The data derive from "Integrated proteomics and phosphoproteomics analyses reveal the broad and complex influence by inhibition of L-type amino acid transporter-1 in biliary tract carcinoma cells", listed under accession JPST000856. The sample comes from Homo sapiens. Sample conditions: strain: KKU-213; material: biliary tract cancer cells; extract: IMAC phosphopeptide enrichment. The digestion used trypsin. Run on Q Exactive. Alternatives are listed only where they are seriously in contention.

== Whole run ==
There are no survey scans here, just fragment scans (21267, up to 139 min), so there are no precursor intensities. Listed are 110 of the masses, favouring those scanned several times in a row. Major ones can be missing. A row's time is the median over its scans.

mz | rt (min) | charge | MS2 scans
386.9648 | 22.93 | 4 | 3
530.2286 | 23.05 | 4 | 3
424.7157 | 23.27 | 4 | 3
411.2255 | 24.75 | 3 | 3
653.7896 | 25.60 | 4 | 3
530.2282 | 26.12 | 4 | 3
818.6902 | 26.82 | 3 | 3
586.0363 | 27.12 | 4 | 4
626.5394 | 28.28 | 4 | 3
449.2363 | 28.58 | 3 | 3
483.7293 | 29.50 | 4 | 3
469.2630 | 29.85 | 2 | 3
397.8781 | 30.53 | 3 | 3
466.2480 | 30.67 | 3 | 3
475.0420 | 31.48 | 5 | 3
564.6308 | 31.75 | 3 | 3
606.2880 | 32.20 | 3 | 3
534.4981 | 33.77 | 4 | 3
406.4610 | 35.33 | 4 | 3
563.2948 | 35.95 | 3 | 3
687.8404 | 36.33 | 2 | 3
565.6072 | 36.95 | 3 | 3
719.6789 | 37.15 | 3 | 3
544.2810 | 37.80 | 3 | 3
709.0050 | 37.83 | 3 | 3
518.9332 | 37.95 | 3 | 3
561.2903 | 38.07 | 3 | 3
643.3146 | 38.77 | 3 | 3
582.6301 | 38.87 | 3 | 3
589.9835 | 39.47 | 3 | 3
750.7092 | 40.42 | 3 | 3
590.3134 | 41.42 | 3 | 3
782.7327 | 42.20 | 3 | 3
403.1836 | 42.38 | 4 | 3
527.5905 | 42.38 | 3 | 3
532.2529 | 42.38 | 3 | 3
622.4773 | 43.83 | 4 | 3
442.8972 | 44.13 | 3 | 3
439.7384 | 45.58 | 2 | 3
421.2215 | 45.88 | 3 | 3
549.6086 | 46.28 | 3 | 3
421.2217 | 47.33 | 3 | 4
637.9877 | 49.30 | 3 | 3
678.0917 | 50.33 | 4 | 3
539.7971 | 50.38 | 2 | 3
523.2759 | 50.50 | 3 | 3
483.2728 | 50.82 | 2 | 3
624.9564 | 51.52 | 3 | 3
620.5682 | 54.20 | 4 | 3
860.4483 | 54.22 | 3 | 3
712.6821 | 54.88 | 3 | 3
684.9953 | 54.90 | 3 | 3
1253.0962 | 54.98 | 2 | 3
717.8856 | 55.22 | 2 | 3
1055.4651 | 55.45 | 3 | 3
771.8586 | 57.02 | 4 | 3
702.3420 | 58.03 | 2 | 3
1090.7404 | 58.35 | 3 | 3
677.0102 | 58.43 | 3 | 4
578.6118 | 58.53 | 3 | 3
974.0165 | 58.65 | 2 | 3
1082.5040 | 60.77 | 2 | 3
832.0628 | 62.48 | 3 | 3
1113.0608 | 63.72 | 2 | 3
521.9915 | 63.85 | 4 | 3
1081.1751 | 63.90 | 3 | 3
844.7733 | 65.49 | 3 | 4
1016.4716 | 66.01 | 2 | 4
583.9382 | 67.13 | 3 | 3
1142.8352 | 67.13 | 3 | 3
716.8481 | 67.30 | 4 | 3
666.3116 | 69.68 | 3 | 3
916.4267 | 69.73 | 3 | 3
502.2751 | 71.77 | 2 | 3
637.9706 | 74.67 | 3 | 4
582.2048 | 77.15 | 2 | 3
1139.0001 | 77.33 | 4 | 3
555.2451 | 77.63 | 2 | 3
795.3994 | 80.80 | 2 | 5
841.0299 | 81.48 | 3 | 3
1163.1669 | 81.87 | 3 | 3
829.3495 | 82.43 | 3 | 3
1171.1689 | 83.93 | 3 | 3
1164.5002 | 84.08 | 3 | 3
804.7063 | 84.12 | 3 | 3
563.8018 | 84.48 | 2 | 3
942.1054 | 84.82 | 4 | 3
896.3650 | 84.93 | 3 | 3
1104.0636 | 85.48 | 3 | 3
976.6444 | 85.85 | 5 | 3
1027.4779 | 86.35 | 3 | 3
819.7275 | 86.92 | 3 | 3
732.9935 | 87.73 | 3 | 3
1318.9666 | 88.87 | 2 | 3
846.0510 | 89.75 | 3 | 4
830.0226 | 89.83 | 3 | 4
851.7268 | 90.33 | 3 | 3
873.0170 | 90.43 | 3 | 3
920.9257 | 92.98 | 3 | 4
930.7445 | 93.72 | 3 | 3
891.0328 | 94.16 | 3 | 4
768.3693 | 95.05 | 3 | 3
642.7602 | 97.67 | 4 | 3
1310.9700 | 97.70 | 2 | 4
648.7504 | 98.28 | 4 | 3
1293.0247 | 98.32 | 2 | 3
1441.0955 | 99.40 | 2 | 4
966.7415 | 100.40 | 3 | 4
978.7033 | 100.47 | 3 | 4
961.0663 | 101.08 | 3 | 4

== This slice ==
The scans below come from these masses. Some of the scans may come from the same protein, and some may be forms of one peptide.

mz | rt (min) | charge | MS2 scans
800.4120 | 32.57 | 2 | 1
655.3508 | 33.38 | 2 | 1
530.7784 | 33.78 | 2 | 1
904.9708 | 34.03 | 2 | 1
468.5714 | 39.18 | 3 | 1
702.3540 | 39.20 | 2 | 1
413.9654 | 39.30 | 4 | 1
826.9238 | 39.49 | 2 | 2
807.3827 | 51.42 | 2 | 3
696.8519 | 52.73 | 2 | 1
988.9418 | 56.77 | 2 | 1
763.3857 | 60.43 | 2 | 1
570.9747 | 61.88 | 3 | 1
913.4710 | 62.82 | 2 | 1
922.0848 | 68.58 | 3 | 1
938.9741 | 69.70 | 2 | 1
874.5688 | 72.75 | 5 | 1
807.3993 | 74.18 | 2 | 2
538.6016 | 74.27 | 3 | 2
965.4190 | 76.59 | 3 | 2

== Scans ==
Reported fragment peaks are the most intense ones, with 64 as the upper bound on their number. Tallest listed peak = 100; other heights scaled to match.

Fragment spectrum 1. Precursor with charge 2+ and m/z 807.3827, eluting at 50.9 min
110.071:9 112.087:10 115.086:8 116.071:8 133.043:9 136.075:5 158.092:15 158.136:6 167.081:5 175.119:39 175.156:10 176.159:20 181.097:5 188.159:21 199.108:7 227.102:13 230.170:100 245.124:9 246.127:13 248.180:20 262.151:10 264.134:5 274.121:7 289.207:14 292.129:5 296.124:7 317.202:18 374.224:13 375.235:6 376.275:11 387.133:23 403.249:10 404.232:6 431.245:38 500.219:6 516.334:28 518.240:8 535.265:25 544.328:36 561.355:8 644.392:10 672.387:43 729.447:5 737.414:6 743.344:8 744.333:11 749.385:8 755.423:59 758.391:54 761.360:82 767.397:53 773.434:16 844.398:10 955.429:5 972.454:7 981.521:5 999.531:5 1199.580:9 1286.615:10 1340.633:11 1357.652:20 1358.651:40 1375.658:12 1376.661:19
Peptide call: (+229.16)-SGGLQT(+79.97)PEC(+57.02)LSR, 0.99
Protein: Forkhead box protein K1 (FOXK1, P85037)
Peak assignments: 175.12 y1, 262.15 y2, 375.24 y3, 535.27 y4, 761.36 y6, 317.20 b1, 374.22 b2, 431.25 b3, 544.33 b4, 672.39 b5, 158.09 y1-NH3, 245.12 y2-NH3, 518.24 y4-NH3, 743.34 y6-H2O, 744.33 y6-NH3, 844.40 y7-H3PO4, 972.45 y8-H3PO4, 1199.58 y11-H3PO4, 755.42 b6-H3PO4, 981.52 b8-H3PO4, 289.21 a1, 403.25 a3, 516.33 a4, 644.39 a5, 758.39 p-H3PO4++, 199.11 internal PE-CO, 227.10 internal PE, 246.13 internal C(+57.02)L-CO, 274.12 internal C(+57.02)L, 387.13 internal PEC(+57.02), 500.22 internal PEC(+57.02)L, 112.09 imm R-NH3, 133.04 imm C(cam), 230.17 whole tag

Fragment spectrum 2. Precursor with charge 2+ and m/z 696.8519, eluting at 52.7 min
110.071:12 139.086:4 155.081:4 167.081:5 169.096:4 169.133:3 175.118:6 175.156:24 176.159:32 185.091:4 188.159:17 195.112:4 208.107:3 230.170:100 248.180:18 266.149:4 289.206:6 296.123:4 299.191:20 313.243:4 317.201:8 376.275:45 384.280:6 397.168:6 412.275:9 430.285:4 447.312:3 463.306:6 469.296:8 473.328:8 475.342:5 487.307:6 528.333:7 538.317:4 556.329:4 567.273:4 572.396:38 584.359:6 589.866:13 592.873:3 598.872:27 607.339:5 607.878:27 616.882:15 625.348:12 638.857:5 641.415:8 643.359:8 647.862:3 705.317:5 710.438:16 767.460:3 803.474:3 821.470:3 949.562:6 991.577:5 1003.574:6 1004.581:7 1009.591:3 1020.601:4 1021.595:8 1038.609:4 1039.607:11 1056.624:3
Peptide call: (+229.16)-S(+79.97)LGSS(+79.97)PVK(+229.16), 0.60; alternatively (+229.16)-SLGS(+79.97)S(+79.97)PVK(+229.16), 0.35
The site of the modification is ambiguous.
Protein: Retroelement silencing factor 1 (RESF1, Q9HCM1)
Peak assignments, taking the likeliest candidate: 376.28 y1, 475.34 y2, 572.40 y3, 397.17 b1, 567.27 b3, 641.42 y4-H3PO4, 412.28 b2-H3PO4, 469.30 b3-H3PO4, 556.33 b4-H3PO4, 647.86 p-H3PO4++, 230.17 whole tag

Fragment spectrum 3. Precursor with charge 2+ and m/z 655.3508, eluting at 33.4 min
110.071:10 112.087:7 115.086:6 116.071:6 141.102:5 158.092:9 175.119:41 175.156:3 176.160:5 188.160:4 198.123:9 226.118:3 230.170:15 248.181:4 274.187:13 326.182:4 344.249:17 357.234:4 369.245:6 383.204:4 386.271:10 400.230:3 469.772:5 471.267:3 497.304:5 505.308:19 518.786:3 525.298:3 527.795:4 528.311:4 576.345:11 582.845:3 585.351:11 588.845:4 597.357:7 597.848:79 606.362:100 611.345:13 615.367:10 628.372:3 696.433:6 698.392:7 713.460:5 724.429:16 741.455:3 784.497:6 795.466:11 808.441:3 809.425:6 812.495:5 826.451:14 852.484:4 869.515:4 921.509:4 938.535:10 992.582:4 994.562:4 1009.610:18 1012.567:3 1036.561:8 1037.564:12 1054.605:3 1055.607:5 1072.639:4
Peptide call: (+229.16)-RQGGLAGS(+79.97)VR, 0.99
Protein: Caveolae-associated protein 3 (CAVIN3, Q969G5)
Peak assignments: 175.12 y1, 274.19 y2, 386.27 b1, 628.37 b4, 741.46 b5, 812.50 b6, 869.52 b7, 158.09 y1-NH3, 400.23 y4-H3PO4, 471.27 y5-H3PO4, 698.39 y8-H3PO4, 826.45 y9-H3PO4, 497.30 b2-NH3, 611.35 b4-NH3, 724.43 b5-NH3, 795.47 b6-NH3, 852.48 b7-NH3, 938.54 b8-H3PO4, 469.77 b8-H3PO4++, 713.46 a5, 784.50 a6, 606.36 p-H3PO4++, 112.09 imm R-NH3, 230.17 whole tag

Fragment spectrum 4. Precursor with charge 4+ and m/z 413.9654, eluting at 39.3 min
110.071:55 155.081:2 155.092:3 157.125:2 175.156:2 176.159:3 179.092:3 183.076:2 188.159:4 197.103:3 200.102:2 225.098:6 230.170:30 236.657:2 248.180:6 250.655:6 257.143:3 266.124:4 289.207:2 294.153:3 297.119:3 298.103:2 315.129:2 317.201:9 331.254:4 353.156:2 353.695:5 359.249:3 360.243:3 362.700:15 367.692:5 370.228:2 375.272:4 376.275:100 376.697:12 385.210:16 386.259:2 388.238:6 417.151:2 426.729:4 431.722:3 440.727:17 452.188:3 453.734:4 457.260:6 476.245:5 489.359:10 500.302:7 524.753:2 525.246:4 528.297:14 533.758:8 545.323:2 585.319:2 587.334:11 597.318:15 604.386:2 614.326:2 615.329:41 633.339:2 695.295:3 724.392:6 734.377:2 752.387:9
Peptide call: (+229.16)-SAS(+79.97)ASHQADIK(+229.16), 0.95
Protein: Delta(14)-sterol reductase LBR (LBR, Q14739)
Peak assignments: 376.28 y1, 489.36 y2, 604.39 y3, 317.20 b1, 388.24 b2, 359.25 y1-NH3, 370.23 b2-H2O, 457.26 b3-H3PO4, 528.30 b4-H3PO4, 615.33 b5-H3PO4, 695.30 b5-H2O, 752.39 b6-H3PO4, 376.70 b6-H3PO4++, 440.73 b7-H3PO4++, 476.25 b8-H3PO4++, 533.76 b9-H3PO4++, 289.21 a1, 360.24 a2, 197.10 internal SH-CO, 200.10 internal QA, 225.10 internal SH, 266.12 internal HQ, 315.13 internal QAD, 353.16 internal SHQ, 452.19 internal HQAD, 110.07 imm H, 230.17 whole tag

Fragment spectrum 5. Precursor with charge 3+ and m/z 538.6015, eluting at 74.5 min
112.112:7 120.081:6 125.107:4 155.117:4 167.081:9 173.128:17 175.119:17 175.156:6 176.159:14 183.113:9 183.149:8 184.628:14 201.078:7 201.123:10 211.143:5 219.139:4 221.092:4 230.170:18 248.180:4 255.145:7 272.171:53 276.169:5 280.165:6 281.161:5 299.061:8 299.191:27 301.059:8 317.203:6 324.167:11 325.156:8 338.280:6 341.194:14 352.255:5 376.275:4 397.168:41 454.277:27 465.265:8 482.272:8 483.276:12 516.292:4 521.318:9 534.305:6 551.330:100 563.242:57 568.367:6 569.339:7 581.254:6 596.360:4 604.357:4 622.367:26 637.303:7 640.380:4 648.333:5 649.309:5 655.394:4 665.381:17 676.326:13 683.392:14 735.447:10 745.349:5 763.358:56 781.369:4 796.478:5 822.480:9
Peptide call: (+229.16)-S(+79.97)PSLSLAPLS(+79.97)PR, 0.98
Protein: Connector enhancer of kinase suppressor of ras 1 (CNKSR1, Q969H4)
Peak assignments: 175.12 y1, 272.17 y2, 649.31 y5, 325.16 y5++, 397.17 b1, 581.25 b3, 781.37 b5, 255.15 y2-NH3, 341.19 y3-H3PO4, 454.28 y4-H3PO4, 551.33 y5-H3PO4, 276.17 y5-H3PO4++, 622.37 y6-H3PO4, 735.45 y7-H3PO4, 822.48 y8-H3PO4, 483.28 b3-H3PO4, 563.24 b3-H2O, 596.36 b4-H3PO4, 676.33 b4-H2O, 683.39 b5-H3PO4, 763.36 b5-H2O, 796.48 b6-H3PO4, 173.13 internal SL-CO, 183.11 internal SL-H2O, 183.15 internal PL-CO, 201.12 internal SL, 211.14 internal PL, 230.17 whole tag

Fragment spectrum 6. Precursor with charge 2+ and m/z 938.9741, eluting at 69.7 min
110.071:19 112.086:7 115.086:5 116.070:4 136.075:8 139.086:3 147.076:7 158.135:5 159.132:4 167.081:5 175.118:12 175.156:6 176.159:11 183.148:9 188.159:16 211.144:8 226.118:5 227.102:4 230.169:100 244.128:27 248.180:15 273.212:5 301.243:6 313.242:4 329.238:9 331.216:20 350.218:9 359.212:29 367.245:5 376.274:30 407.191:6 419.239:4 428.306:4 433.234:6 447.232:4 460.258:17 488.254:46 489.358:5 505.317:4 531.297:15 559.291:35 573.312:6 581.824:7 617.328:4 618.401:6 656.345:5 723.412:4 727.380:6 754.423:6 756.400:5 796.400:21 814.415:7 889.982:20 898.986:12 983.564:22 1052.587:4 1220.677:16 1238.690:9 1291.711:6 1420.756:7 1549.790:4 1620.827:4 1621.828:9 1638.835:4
Peptide call: (+229.16)-EEAPAS(+79.97)PLRPLYPQ, 0.99
Protein: Forkhead box protein K1 (FOXK1, P85037)
Peak assignments: 147.08 y1, 244.13 y2, 407.19 y3, 617.33 y5, 983.56 y8, 359.21 b1, 488.25 b2, 559.29 b3, 656.35 b4, 727.38 b5, 226.12 y2-H2O, 227.10 y2-NH3, 756.40 y6-NH3, 1052.59 y9-H3PO4, 1220.68 y11-H3PO4, 1291.71 y12-H3PO4, 1420.76 y13-H3PO4, 796.40 b6-H3PO4, 581.82 b9-H3PO4++, 331.22 a1, 460.26 a2, 531.30 a3, 889.98 p-H3PO4++, 183.15 internal PL-CO, 211.14 internal PL, 367.25 internal PLR, 112.09 imm R-NH3, 136.08 imm Y, 230.17 whole tag

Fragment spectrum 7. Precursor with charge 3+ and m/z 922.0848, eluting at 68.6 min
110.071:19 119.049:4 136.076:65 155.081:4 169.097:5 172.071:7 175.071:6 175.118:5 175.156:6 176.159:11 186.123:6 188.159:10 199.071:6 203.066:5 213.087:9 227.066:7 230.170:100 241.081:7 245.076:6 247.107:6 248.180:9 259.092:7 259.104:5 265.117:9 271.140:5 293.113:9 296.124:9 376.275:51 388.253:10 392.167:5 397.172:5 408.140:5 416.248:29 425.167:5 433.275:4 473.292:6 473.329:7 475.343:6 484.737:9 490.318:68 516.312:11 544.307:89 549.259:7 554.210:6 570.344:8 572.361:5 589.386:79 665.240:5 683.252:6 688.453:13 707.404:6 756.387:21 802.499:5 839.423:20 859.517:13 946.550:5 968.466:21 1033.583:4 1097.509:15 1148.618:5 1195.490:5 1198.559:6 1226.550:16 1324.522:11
Peptide call: (+229.16)-WQPDT(+79.97)EEEYEDSSGNVVNK(+229.16), 0.99
Protein: Splicing factor 3A subunit 3 (SF3A3, Q12874)
Peak assignments: 376.28 y1, 490.32 y2, 589.39 y3, 688.45 y4, 802.50 y5, 859.52 y6, 946.55 y7, 1033.58 y8, 1148.62 y9, 416.25 b1, 544.31 b2, 756.39 b4, 1195.49 b7, 1324.52 b8, 473.29 y2-NH3, 572.36 y3-NH3, 839.42 b5-H3PO4, 968.47 b6-H3PO4, 1097.51 b7-H3PO4, 1226.55 b8-H3PO4, 388.25 a1, 516.31 a2, 172.07 internal GN, 175.07 internal SS, 203.07 internal DS, 213.09 internal PD, 227.07 internal ED-H2O, 241.08 internal EE-H2O, 245.08 internal ED, 259.09 internal EE, 259.10 internal SGN, 265.12 internal EY-CO, 271.14 internal GNV, 293.11 internal EY, 408.14 internal YED, 136.08 imm Y, 230.17 whole tag

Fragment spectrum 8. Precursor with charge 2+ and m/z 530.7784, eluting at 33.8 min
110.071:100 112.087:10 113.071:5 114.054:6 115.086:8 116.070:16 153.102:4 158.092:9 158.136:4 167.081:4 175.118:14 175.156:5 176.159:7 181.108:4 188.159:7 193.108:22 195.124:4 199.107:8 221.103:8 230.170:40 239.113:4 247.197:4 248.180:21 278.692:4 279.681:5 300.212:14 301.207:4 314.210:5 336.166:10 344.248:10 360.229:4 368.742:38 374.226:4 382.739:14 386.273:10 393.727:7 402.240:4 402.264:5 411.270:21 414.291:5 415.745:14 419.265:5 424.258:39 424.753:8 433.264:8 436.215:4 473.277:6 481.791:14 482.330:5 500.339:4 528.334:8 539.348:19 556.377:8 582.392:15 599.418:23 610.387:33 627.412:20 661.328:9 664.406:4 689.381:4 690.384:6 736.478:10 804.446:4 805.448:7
Peptide call: (+229.16)-RLGAHT(+79.97)P, 0.98
Protein: Amyloid beta precursor protein binding family B member 1 (APBB1, O00213)
Peak assignments: 116.07 y1, 386.27 b1, 556.38 b3, 627.41 b4, 314.21 b4++, 382.74 b5++, 199.11 y2-H3PO4, 336.17 y3-H3PO4, 482.33 b2-NH3, 539.35 b3-NH3, 610.39 b4-NH3, 374.23 b5-NH3++, 424.26 b6-H3PO4++, 599.42 a4, 481.79 p-H3PO4++, 110.07 imm H, 112.09 imm R-NH3, 230.17 whole tag

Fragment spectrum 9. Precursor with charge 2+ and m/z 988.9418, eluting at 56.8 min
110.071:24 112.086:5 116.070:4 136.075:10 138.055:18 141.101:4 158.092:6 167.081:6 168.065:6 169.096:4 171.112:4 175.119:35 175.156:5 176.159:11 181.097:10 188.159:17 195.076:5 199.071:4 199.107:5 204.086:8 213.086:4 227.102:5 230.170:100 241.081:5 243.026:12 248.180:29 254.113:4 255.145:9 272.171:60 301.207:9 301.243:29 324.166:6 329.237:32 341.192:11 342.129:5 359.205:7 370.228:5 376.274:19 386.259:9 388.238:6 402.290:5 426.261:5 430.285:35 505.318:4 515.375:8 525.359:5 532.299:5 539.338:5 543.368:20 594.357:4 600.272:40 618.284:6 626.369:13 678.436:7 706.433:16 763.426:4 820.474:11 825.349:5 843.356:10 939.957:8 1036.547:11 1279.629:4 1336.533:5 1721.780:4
Peptide call: (+229.16)-VTLYNTDQDGSDS(+79.97)PR, 0.60; alternatively (+229.16)-VTLYNTDQDGS(+79.97)DSPR, 0.35
The site of the modification is ambiguous.
Protein: Forkhead box protein J3 (FOXJ3, Q9UPW0)
Peak assignments, taking the likeliest candidate: 175.12 y1, 272.17 y2, 329.24 b1, 430.29 b2, 543.37 b3, 706.43 b4, 820.47 b5, 1036.55 b7, 1279.63 b9, 158.09 y1-NH3, 255.15 y2-NH3, 341.19 y3-H3PO4, 600.27 y6-H3PO4, 843.36 y8-H3PO4, 1336.53 y12-H3PO4, 525.36 b3-H2O, 301.24 a1, 402.29 a2, 515.38 a3, 678.44 a4, 939.96 p-H3PO4++, 112.09 imm R-NH3, 136.08 imm Y, 230.17 whole tag

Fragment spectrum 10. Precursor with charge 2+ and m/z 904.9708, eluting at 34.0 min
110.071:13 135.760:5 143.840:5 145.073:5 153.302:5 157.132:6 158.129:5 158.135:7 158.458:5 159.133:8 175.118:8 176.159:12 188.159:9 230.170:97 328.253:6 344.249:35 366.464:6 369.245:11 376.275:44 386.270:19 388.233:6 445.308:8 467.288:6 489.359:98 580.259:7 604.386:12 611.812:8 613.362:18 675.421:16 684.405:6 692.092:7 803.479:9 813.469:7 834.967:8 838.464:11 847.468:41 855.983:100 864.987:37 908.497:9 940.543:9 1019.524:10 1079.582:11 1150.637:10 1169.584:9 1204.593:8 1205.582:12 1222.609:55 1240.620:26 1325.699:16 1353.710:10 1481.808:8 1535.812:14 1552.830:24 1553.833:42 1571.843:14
Relative to scan 4, the neutral mass is about 156.09 Da heavier. The peaks in common include that scan's y1, y2 and y3.
Peptide call: (+229.16)-RSAS(+79.97)ASHQADIK(+229.16), 0.55; alternatively (+229.16)-RSASAS(+79.97)HQADIK(+229.16), 0.30; alternatively (+229.16)-RS(+79.97)ASASHQADIK(+229.16), 0.15
The site of the modification is ambiguous.
Protein: Delta(14)-sterol reductase LBR (LBR, Q14739)
Peak assignments, taking the likeliest candidate: 376.28 y1, 489.36 y2, 604.39 y3, 675.42 y4, 803.48 y5, 940.54 y6, 386.27 b1, 1325.70 y11-H3PO4, 613.36 b4-H3PO4, 684.41 b5-H3PO4, 908.50 b7-H3PO4, 1222.61 b10-H3PO4, 611.81 b10-H3PO4++, 445.31 a2, 855.98 p-H3PO4++, 110.07 imm H, 230.17 whole tag

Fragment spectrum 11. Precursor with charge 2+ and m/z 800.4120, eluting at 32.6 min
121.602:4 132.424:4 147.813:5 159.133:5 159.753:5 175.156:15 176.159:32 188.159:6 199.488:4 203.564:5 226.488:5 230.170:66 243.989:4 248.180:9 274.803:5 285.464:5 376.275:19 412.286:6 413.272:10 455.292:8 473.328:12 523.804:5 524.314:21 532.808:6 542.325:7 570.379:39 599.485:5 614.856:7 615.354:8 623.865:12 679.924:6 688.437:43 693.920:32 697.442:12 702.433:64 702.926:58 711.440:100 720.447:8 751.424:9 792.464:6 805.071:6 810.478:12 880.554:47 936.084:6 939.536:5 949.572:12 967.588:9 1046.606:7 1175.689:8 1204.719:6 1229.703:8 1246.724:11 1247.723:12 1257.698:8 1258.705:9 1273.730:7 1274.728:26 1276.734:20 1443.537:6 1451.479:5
Peptide call: (+229.16)-S(+79.97)RS(+79.97)PGRPPK(+229.16), 0.99
Protein: Delta(14)-sterol reductase LBR (LBR, Q14739)
Peak assignments: 376.28 y1, 473.33 y2, 570.38 y3, 880.55 y6, 949.57 y7-H3PO4, 455.29 b2-H3PO4, 751.42 p-H3PO4++, 230.17 whole tag

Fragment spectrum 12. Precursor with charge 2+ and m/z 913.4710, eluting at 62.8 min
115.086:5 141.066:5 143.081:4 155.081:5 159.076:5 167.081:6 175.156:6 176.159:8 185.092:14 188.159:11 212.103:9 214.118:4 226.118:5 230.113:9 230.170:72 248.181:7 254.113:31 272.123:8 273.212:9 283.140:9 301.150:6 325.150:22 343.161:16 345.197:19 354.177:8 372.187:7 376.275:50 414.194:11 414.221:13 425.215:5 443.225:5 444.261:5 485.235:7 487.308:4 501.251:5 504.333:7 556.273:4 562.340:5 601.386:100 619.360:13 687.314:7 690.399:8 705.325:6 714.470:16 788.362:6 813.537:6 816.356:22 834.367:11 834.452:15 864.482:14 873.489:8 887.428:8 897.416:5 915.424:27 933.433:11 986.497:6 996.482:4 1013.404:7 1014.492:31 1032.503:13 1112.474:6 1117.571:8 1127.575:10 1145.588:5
Peptide call: (+229.16)-DS(+79.97)SGEEVVIPQK(+229.16), 0.85; alternatively (+229.16)-DSS(+79.97)GEEVVIPQK(+229.16), 0.15
The site of the modification is ambiguous.
Protein: Nucleolin (NCL, P19338)
Peak assignments, taking the likeliest candidate: 376.28 y1, 504.33 y2, 601.39 y3, 714.47 y4, 813.54 y5, 345.20 b1, 1013.40 b7, 1112.47 b8, 487.31 y2-NH3, 414.22 b2-H3PO4, 501.25 b3-H3PO4, 687.31 b5-H3PO4, 816.36 b6-H3PO4, 915.42 b7-H3PO4, 1014.49 b8-H3PO4, 1127.58 b9-H3PO4, 864.48 p-H3PO4++, 226.12 internal PQ, 230.17 whole tag

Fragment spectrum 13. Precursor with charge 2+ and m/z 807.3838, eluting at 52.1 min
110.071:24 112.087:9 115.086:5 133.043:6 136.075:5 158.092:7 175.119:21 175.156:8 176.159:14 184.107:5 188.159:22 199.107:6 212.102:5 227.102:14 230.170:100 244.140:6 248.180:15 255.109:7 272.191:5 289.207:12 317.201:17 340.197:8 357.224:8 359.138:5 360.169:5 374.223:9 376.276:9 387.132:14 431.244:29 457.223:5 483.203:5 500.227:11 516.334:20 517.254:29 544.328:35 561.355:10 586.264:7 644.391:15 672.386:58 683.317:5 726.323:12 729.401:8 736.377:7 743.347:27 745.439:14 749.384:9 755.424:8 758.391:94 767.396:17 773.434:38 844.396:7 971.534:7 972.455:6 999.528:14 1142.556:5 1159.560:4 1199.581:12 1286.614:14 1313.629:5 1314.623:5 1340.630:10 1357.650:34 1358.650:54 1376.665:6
The same precursor as scan 1. A modification may sit on another residue here, which would move the fragments between the two sites. Shared peaks include that scan's b1, b2, b3, b4, b5 and y1.
Peptide call: (+229.16)-SGGLQTPEC(+57.02)LS(+79.97)R, 0.99
Protein: Forkhead box protein K1 (FOXK1, P85037)
Peak assignments: 175.12 y1, 317.20 b1, 374.22 b2, 431.24 b3, 544.33 b4, 672.39 b5, 773.43 b6, 999.53 b8, 1159.56 b9, 158.09 y1-NH3, 244.14 y2-H3PO4, 357.22 y3-H3PO4, 517.25 y4-H3PO4, 743.35 y6-H3PO4, 844.40 y7-H3PO4, 972.46 y8-H3PO4, 1199.58 y11-H3PO4, 755.42 b6-H2O, 289.21 a1, 516.33 a4, 644.39 a5, 745.44 a6, 971.53 a8, 758.39 p-H3PO4++, 199.11 internal TP, 227.10 internal PE, 387.13 internal PEC(+57.02), 112.09 imm R-NH3, 133.04 imm C(cam), 230.17 whole tag

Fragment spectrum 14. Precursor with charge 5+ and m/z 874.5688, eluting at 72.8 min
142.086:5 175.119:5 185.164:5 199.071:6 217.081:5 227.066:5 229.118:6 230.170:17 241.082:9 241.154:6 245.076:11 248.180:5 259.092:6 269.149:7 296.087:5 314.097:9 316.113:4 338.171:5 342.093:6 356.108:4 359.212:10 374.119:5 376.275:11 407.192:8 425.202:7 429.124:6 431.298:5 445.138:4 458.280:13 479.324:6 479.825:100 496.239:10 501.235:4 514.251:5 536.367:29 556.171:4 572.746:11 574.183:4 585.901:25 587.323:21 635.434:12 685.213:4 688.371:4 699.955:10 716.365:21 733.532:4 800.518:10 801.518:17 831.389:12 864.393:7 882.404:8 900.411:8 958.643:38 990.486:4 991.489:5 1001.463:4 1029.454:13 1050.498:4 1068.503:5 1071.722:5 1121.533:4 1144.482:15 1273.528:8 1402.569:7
Peptide call: (+229.16)-EVEEDS(+79.97)EDEEMS(+79.97)EDEEDDS(+79.97)SGEEVVIPQK(+229.16)K(+229.16), 0.40; alternatively (+229.16)-EVEEDS(+79.97)EDEEMS(+79.97)EDEEDDSS(+79.97)GEEVVIPQK(+229.16)K(+229.16), 0.35; alternatively (+229.16)-EVEEDS(+79.97)EDEEMSEDEEDDS(+79.97)S(+79.97)GEEVVIPQK(+229.16)K(+229.16), 0.25
The site of the modification is ambiguous.
Protein: Nucleolin (NCL, P19338)
Peak assignments, taking the likeliest candidate: 376.28 y1, 733.53 y2, 431.30 y3++, 958.64 y4, 479.83 y4++, 1071.72 y5, 536.37 y5++, 585.90 y6++, 635.43 y7++, 699.96 y8++, 359.21 b1, 458.28 b2, 587.32 b3, 716.37 b4, 831.39 b5, 900.41 b6-H3PO4, 1029.45 b7-H3PO4, 1144.48 b8-H3PO4, 1273.53 b9-H3PO4, 1402.57 b10-H3PO4, 688.37 a4, 217.08 internal ED-CO, 227.07 internal ED-H2O, 229.12 internal VE, 241.08 internal EE-H2O, 245.08 internal ED, 259.09 internal EE, 316.11 internal GEE, 356.11 internal EED-H2O, 374.12 internal EED, 230.17 whole tag

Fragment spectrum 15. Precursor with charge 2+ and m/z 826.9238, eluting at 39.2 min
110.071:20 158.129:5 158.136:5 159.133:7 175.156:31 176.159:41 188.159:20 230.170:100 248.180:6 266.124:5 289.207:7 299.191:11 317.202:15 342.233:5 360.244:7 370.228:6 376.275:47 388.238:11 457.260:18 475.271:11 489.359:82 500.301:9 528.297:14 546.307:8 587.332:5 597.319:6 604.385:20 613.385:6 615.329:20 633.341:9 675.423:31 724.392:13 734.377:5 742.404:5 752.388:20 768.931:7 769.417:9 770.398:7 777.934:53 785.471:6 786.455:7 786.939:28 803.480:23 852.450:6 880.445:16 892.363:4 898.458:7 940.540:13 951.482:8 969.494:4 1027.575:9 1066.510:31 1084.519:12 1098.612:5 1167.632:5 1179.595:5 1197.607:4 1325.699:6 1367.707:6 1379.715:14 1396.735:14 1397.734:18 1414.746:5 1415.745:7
Same neutral mass as scan 4, at another charge and at about the same time. Recurring here: that scan's b1, b2, y1, y2 and y3.
Peptide call: (+229.16)-SAS(+79.97)ASHQADIK(+229.16), 0.60; alternatively (+229.16)-SASAS(+79.97)HQADIK(+229.16), 0.40
The site of the modification is ambiguous.
Protein: Delta(14)-sterol reductase LBR (LBR, Q14739)
Peak assignments, taking the likeliest candidate: 376.28 y1, 489.36 y2, 604.39 y3, 675.42 y4, 803.48 y5, 940.54 y6, 1027.58 y7, 1098.61 y8, 317.20 b1, 388.24 b2, 785.47 y5-H2O, 786.46 y5-NH3, 1167.63 y9-H3PO4, 370.23 b2-H2O, 457.26 b3-H3PO4, 528.30 b4-H3PO4, 615.33 b5-H3PO4, 752.39 b6-H3PO4, 880.45 b7-H3PO4, 951.48 b8-H3PO4, 1066.51 b9-H3PO4, 1179.60 b10-H3PO4, 289.21 a1, 360.24 a2, 777.93 p-H3PO4++, 266.12 internal HQ, 110.07 imm H, 230.17 whole tag

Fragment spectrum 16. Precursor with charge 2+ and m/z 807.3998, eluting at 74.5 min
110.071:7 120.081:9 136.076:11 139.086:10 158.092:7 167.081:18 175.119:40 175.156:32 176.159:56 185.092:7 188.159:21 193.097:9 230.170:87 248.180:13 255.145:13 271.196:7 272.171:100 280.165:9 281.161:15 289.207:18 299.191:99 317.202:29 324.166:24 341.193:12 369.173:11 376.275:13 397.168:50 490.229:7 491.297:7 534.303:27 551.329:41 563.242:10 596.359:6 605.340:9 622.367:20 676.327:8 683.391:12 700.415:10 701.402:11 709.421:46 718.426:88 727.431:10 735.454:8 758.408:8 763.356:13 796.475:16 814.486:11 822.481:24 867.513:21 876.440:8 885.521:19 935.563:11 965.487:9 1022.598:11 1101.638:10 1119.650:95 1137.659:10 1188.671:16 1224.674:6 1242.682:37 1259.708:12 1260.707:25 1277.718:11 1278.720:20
Same neutral mass as scan 5, in a different charge state and at about the same time. Shared peaks include scan 5's b1, y1 and y2.
Peptide call: (+229.16)-S(+79.97)PSLSLAPLS(+79.97)PR, 0.99
Protein: Connector enhancer of kinase suppressor of ras 1 (CNKSR1, Q969H4)
Peak assignments: 175.12 y1, 272.17 y2, 397.17 b1, 965.49 b7, 158.09 y1-NH3, 255.15 y2-NH3, 341.19 y3-H3PO4, 551.33 y5-H3PO4, 622.37 y6-H3PO4, 735.45 y7-H3PO4, 822.48 y8-H3PO4, 935.56 y9-H3PO4, 1022.60 y10-H3PO4, 1119.65 y11-H3PO4, 563.24 b3-H2O, 596.36 b4-H3PO4, 676.33 b4-H2O, 683.39 b5-H3PO4, 763.36 b5-H2O, 796.48 b6-H3PO4, 876.44 b6-H2O, 867.51 b7-H3PO4, 369.17 a1, 758.41 p-H3PO4++, 230.17 whole tag

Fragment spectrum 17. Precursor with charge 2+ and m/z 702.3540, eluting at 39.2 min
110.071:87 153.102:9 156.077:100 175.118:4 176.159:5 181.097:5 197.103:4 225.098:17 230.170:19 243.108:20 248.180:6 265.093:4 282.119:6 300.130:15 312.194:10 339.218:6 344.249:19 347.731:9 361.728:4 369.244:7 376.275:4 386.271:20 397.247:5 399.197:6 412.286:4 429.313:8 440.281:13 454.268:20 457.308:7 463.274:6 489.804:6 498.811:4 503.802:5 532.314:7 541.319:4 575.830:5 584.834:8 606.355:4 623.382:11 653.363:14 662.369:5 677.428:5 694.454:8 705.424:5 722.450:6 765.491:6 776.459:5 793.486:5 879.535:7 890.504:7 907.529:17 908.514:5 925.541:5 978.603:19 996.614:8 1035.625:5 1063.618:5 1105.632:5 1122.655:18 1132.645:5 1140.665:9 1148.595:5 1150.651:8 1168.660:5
Peptide call: (+229.16)-RAPS(+79.97)VANVGSH, 0.99
Protein: Filamin-A (FLNA, P21333)
Peak assignments: 156.08 y1, 243.11 y2, 300.13 y3, 399.20 y4, 386.27 b1, 457.31 b2, 225.10 y2-H2O, 282.12 y3-H2O, 440.28 b2-NH3, 623.38 b4-H3PO4, 722.45 b5-H3PO4, 361.73 b5-H3PO4++, 793.49 b6-H3PO4, 397.25 b6-H3PO4++, 907.53 b7-H3PO4, 454.27 b7-H3PO4++, 503.80 b8-H3PO4++, 1063.62 b9-H3PO4, 532.31 b9-H3PO4++, 1150.65 b10-H3PO4, 575.83 b10-H3PO4++, 429.31 a2, 653.36 p-H3PO4++, 110.07 imm H, 230.17 whole tag

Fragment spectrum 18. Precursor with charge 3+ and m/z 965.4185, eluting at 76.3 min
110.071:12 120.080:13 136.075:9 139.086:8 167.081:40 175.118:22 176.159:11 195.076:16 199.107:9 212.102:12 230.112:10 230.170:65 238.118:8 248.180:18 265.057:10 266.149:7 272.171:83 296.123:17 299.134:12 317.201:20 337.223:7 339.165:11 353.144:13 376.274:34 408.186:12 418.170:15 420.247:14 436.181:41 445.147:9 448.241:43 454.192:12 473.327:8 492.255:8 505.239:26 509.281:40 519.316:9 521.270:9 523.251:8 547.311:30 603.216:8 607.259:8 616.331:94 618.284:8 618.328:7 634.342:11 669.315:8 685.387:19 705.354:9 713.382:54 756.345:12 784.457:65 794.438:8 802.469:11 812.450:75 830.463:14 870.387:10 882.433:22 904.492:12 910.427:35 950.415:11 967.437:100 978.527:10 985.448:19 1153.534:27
Peptide call: (+229.16)-SMVS(+79.97)PVPS(+79.97)PTGTISVPNSC(+57.02)PAS(+79.97)PR, 0.70; alternatively (+229.16)-SMVS(+79.97)PVPSPTGT(+79.97)ISVPNSC(+57.02)PAS(+79.97)PR, 0.10; alternatively (+229.16)-SMVS(+79.97)PVPSPT(+79.97)GTISVPNSC(+57.02)PAS(+79.97)PR, 0.10
The site of the modification is ambiguous.
Protein: Forkhead box protein K1 (FOXK1, P85037)
Peak assignments, taking the likeliest candidate: 175.12 y1, 272.17 y2, 607.26 y5, 317.20 b1, 448.24 b2, 547.31 b3, 910.43 b6, 509.28 y5-H3PO4, 669.32 y6-H3PO4, 756.35 y7-H3PO4, 870.39 y8-H3PO4, 967.44 y9-H3PO4, 1153.53 y11-H3PO4, 616.33 b4-H3PO4, 713.38 b5-H3PO4, 812.45 b6-H3PO4, 420.25 a2, 519.32 a3, 882.43 a6, 199.11 internal PT, 212.10 internal PN, 265.06 internal S(+79.97)P, 299.13 internal PNS, 230.17 whole tag

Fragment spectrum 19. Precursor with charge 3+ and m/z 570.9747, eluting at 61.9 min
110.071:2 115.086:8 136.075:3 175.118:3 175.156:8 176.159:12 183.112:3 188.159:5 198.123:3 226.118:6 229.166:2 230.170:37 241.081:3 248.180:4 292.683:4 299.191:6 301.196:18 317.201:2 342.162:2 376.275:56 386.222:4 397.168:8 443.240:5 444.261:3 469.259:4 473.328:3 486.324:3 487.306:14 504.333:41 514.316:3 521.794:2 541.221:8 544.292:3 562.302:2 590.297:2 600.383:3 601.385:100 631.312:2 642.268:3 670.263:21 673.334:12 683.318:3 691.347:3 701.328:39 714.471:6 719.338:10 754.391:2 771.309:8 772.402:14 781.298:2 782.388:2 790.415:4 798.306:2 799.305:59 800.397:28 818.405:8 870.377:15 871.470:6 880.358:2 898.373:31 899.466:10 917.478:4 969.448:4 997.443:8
Relative to scan 12, this peptide measures about 115.03 Da lighter. The peaks in common include scan 12's y1, y2, y3 and y4. Shifted by that mass: scan 12's b7 to 898.37 (b6 here), b8 to 997.44 (b7 here).
Peptide call: (+229.16)-SS(+79.97)GEEVVIPQK(+229.16), 0.65; alternatively (+229.16)-S(+79.97)SGEEVVIPQK(+229.16), 0.35
The site of the modification is ambiguous.
Protein: Nucleolin (NCL, P19338)
Peak assignments, taking the likeliest candidate: 376.28 y1, 504.33 y2, 601.39 y3, 301.20 y3++, 714.47 y4, 317.20 b1, 541.22 b3, 670.26 b4, 799.31 b5, 898.37 b6, 997.44 b7, 486.32 y2-H2O, 487.31 y2-NH3, 292.68 y3-NH3++, 386.22 b2-H3PO4, 443.24 b3-H3PO4, 701.33 b5-H3PO4, 781.30 b5-H2O, 800.40 b6-H3PO4, 880.36 b6-H2O, 899.47 b7-H3PO4, 642.27 a4, 771.31 a5, 870.38 a6, 969.45 a7, 198.12 internal PQ-CO, 226.12 internal PQ, 230.17 whole tag

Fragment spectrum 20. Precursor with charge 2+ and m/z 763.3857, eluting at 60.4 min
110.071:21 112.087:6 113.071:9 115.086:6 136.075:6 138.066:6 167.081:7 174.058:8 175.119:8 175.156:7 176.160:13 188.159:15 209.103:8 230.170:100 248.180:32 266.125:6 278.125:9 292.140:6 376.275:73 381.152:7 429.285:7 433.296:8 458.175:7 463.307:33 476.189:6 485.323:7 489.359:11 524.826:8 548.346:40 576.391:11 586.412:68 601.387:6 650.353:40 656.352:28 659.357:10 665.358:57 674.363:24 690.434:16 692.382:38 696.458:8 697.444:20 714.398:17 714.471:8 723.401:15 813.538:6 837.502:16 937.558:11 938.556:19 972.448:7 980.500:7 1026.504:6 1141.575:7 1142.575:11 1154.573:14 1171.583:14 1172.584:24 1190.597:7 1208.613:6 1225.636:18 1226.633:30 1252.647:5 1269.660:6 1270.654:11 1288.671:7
Peptide call: (+42.01)-MDTS(+79.97)RVQPIK(+229.16), 0.60; alternatively (+42.01)-MDT(+79.97)SRVQPIK(+229.16), 0.40
The site of the modification is ambiguous.
Protein: Small ribosomal subunit protein eS28 (RPS28, P62857)
Peak assignments, taking the likeliest candidate: 376.28 y1, 489.36 y2, 586.41 y3, 714.47 y4, 813.54 y5, 485.32 y6++, 174.06 b1, 696.46 y4-H2O, 697.44 y4-NH3, 714.40 p-H3PO4++, 112.09 imm R-NH3, 230.17 whole tag

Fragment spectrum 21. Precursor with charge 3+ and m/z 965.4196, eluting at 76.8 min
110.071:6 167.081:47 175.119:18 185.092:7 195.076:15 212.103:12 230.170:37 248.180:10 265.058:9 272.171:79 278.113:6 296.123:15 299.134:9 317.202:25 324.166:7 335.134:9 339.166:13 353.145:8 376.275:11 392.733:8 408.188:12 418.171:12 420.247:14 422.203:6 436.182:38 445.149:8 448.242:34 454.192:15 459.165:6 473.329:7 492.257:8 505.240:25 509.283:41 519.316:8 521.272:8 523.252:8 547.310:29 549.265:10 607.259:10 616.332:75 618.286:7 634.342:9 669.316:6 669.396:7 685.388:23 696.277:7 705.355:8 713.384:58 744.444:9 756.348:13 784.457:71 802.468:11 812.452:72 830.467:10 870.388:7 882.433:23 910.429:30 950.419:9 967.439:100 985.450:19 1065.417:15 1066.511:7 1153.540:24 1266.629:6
Peptide call: (+229.16)-SMVS(+79.97)PVPS(+79.97)PTGTISVPNSC(+57.02)PAS(+79.97)PR, 0.70; alternatively (+229.16)-SMVS(+79.97)PVPSPTGT(+79.97)ISVPNSC(+57.02)PAS(+79.97)PR, 0.10; alternatively (+229.16)-SMVS(+79.97)PVPSPT(+79.97)GTISVPNSC(+57.02)PAS(+79.97)PR, 0.10
The site of the modification is ambiguous.
Protein: Forkhead box protein K1 (FOXK1, P85037)
Peak assignments, taking the likeliest candidate: 175.12 y1, 272.17 y2, 607.26 y5, 1065.42 y9, 317.20 b1, 448.24 b2, 547.31 b3, 910.43 b6, 509.28 y5-H3PO4, 669.32 y6-H3PO4, 756.35 y7-H3PO4, 870.39 y8-H3PO4, 967.44 y9-H3PO4, 1066.51 y10-H3PO4, 1153.54 y11-H3PO4, 1266.63 y12-H3PO4, 616.33 b4-H3PO4, 713.38 b5-H3PO4, 812.45 b6-H3PO4, 420.25 a2, 519.32 a3, 882.43 a6, 212.10 internal PN, 265.06 internal S(+79.97)P, 299.13 internal PNS, 459.17 internal PNSC(+57.02), 230.17 whole tag

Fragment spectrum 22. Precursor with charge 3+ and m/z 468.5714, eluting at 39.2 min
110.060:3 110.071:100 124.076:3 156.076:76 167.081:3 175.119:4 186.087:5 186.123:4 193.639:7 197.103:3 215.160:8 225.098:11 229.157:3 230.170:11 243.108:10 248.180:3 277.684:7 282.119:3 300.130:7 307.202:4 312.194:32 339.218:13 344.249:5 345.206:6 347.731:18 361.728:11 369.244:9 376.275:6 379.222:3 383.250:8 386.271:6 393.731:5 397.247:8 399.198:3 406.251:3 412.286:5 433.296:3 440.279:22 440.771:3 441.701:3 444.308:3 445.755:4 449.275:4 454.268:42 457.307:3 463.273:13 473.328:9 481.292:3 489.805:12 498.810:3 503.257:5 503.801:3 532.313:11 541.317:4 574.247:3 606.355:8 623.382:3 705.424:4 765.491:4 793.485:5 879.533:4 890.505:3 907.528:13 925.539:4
The same neutral mass as scan 17, at another charge and at about the same time. Recurring here: that scan's b1, b2, y1, y2, y3 and y4.
Peptide call: (+229.16)-RAPS(+79.97)VANVGSH, 0.99
Protein: Filamin-A (FLNA, P21333)
Peak assignments: 156.08 y1, 243.11 y2, 300.13 y3, 399.20 y4, 386.27 b1, 193.64 b1++, 457.31 b2, 229.16 b2++, 277.68 b3++, 503.26 b7++, 225.10 y2-H2O, 282.12 y3-H2O, 440.28 b2-NH3, 623.38 b4-H3PO4, 312.19 b4-H3PO4++, 361.73 b5-H3PO4++, 793.49 b6-H3PO4, 397.25 b6-H3PO4++, 907.53 b7-H3PO4, 454.27 b7-H3PO4++, 503.80 b8-H3PO4++, 532.31 b9-H3PO4++, 186.09 internal AN, 110.07 imm H, 230.17 whole tag

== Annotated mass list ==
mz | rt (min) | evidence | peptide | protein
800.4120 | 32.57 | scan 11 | (+229.16)-S(+79.97)RS(+79.97)PGRPPK(+229.16) | LBR
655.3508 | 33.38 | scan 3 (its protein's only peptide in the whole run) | (+229.16)-RQGGLAGS(+79.97)VR | CAVIN3 (rests on one peptide)
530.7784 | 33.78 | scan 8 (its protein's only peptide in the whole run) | (+229.16)-RLGAHT(+79.97)P | APBB1 (rests on one peptide)
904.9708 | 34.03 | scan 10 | (+229.16)-RSAS(+79.97)ASHQADIK(+229.16) (site uncertain) | LBR
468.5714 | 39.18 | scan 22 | (+229.16)-RAPS(+79.97)VANVGSH | FLNA
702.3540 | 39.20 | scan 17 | (+229.16)-RAPS(+79.97)VANVGSH | FLNA
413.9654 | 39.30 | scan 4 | (+229.16)-SAS(+79.97)ASHQADIK(+229.16) | LBR
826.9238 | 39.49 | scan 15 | (+229.16)-SAS(+79.97)ASHQADIK(+229.16) (site uncertain) | LBR
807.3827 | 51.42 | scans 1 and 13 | (+229.16)-SGGLQT(+79.97)PEC(+57.02)LSR | FOXK1
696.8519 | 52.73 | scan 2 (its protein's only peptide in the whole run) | (+229.16)-S(+79.97)LGSS(+79.97)PVK(+229.16) (site uncertain) | RESF1 (rests on one peptide)
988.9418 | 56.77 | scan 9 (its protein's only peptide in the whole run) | (+229.16)-VTLYNTDQDGSDS(+79.97)PR (site uncertain) | FOXJ3 (rests on one peptide)
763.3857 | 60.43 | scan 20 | (+42.01)-MDTS(+79.97)RVQPIK(+229.16) (site uncertain) | RPS28
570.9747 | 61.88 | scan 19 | (+229.16)-SS(+79.97)GEEVVIPQK(+229.16) (site uncertain) | NCL
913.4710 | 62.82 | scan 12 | (+229.16)-DS(+79.97)SGEEVVIPQK(+229.16) (site uncertain) | NCL
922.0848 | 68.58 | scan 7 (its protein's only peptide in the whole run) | (+229.16)-WQPDT(+79.97)EEEYEDSSGNVVNK(+229.16) | SF3A3 (rests on one peptide)
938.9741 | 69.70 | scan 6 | (+229.16)-EEAPAS(+79.97)PLRPLYPQ | FOXK1
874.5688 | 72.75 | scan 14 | (+229.16)-EVEEDS(+79.97)EDEEMS(+79.97)EDEEDDS(+79.97)SGEEVVIPQK(+229.16)K(+229.16) (site uncertain) | NCL
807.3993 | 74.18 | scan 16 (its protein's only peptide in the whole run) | (+229.16)-S(+79.97)PSLSLAPLS(+79.97)PR | CNKSR1 (rests on one peptide)
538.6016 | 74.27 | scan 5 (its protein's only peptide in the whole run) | (+229.16)-S(+79.97)PSLSLAPLS(+79.97)PR | CNKSR1 (rests on one peptide)
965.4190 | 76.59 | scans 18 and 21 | (+229.16)-SMVS(+79.97)PVPS(+79.97)PTGTISVPNSC(+57.02)PAS(+79.97)PR (site uncertain) | FOXK1

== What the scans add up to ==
- Scans 1, 6, 13, 18 and 21: 3 peptides of Forkhead box protein K1 (FOXK1, P85037). These scans cover residues 208-221, 236-259 and 431-442 of its 733 residues.
- Scans 4, 10, 11 and 15: 3 peptides of Delta(14)-sterol reductase LBR (LBR, Q14739). These scans cover residues 84-92 and 96-107 of its 615 residues.
- Scans 12, 14 and 19: 3 peptides of Nucleolin (NCL, P19338). These scans cover residues 23-52 of its 710 residues.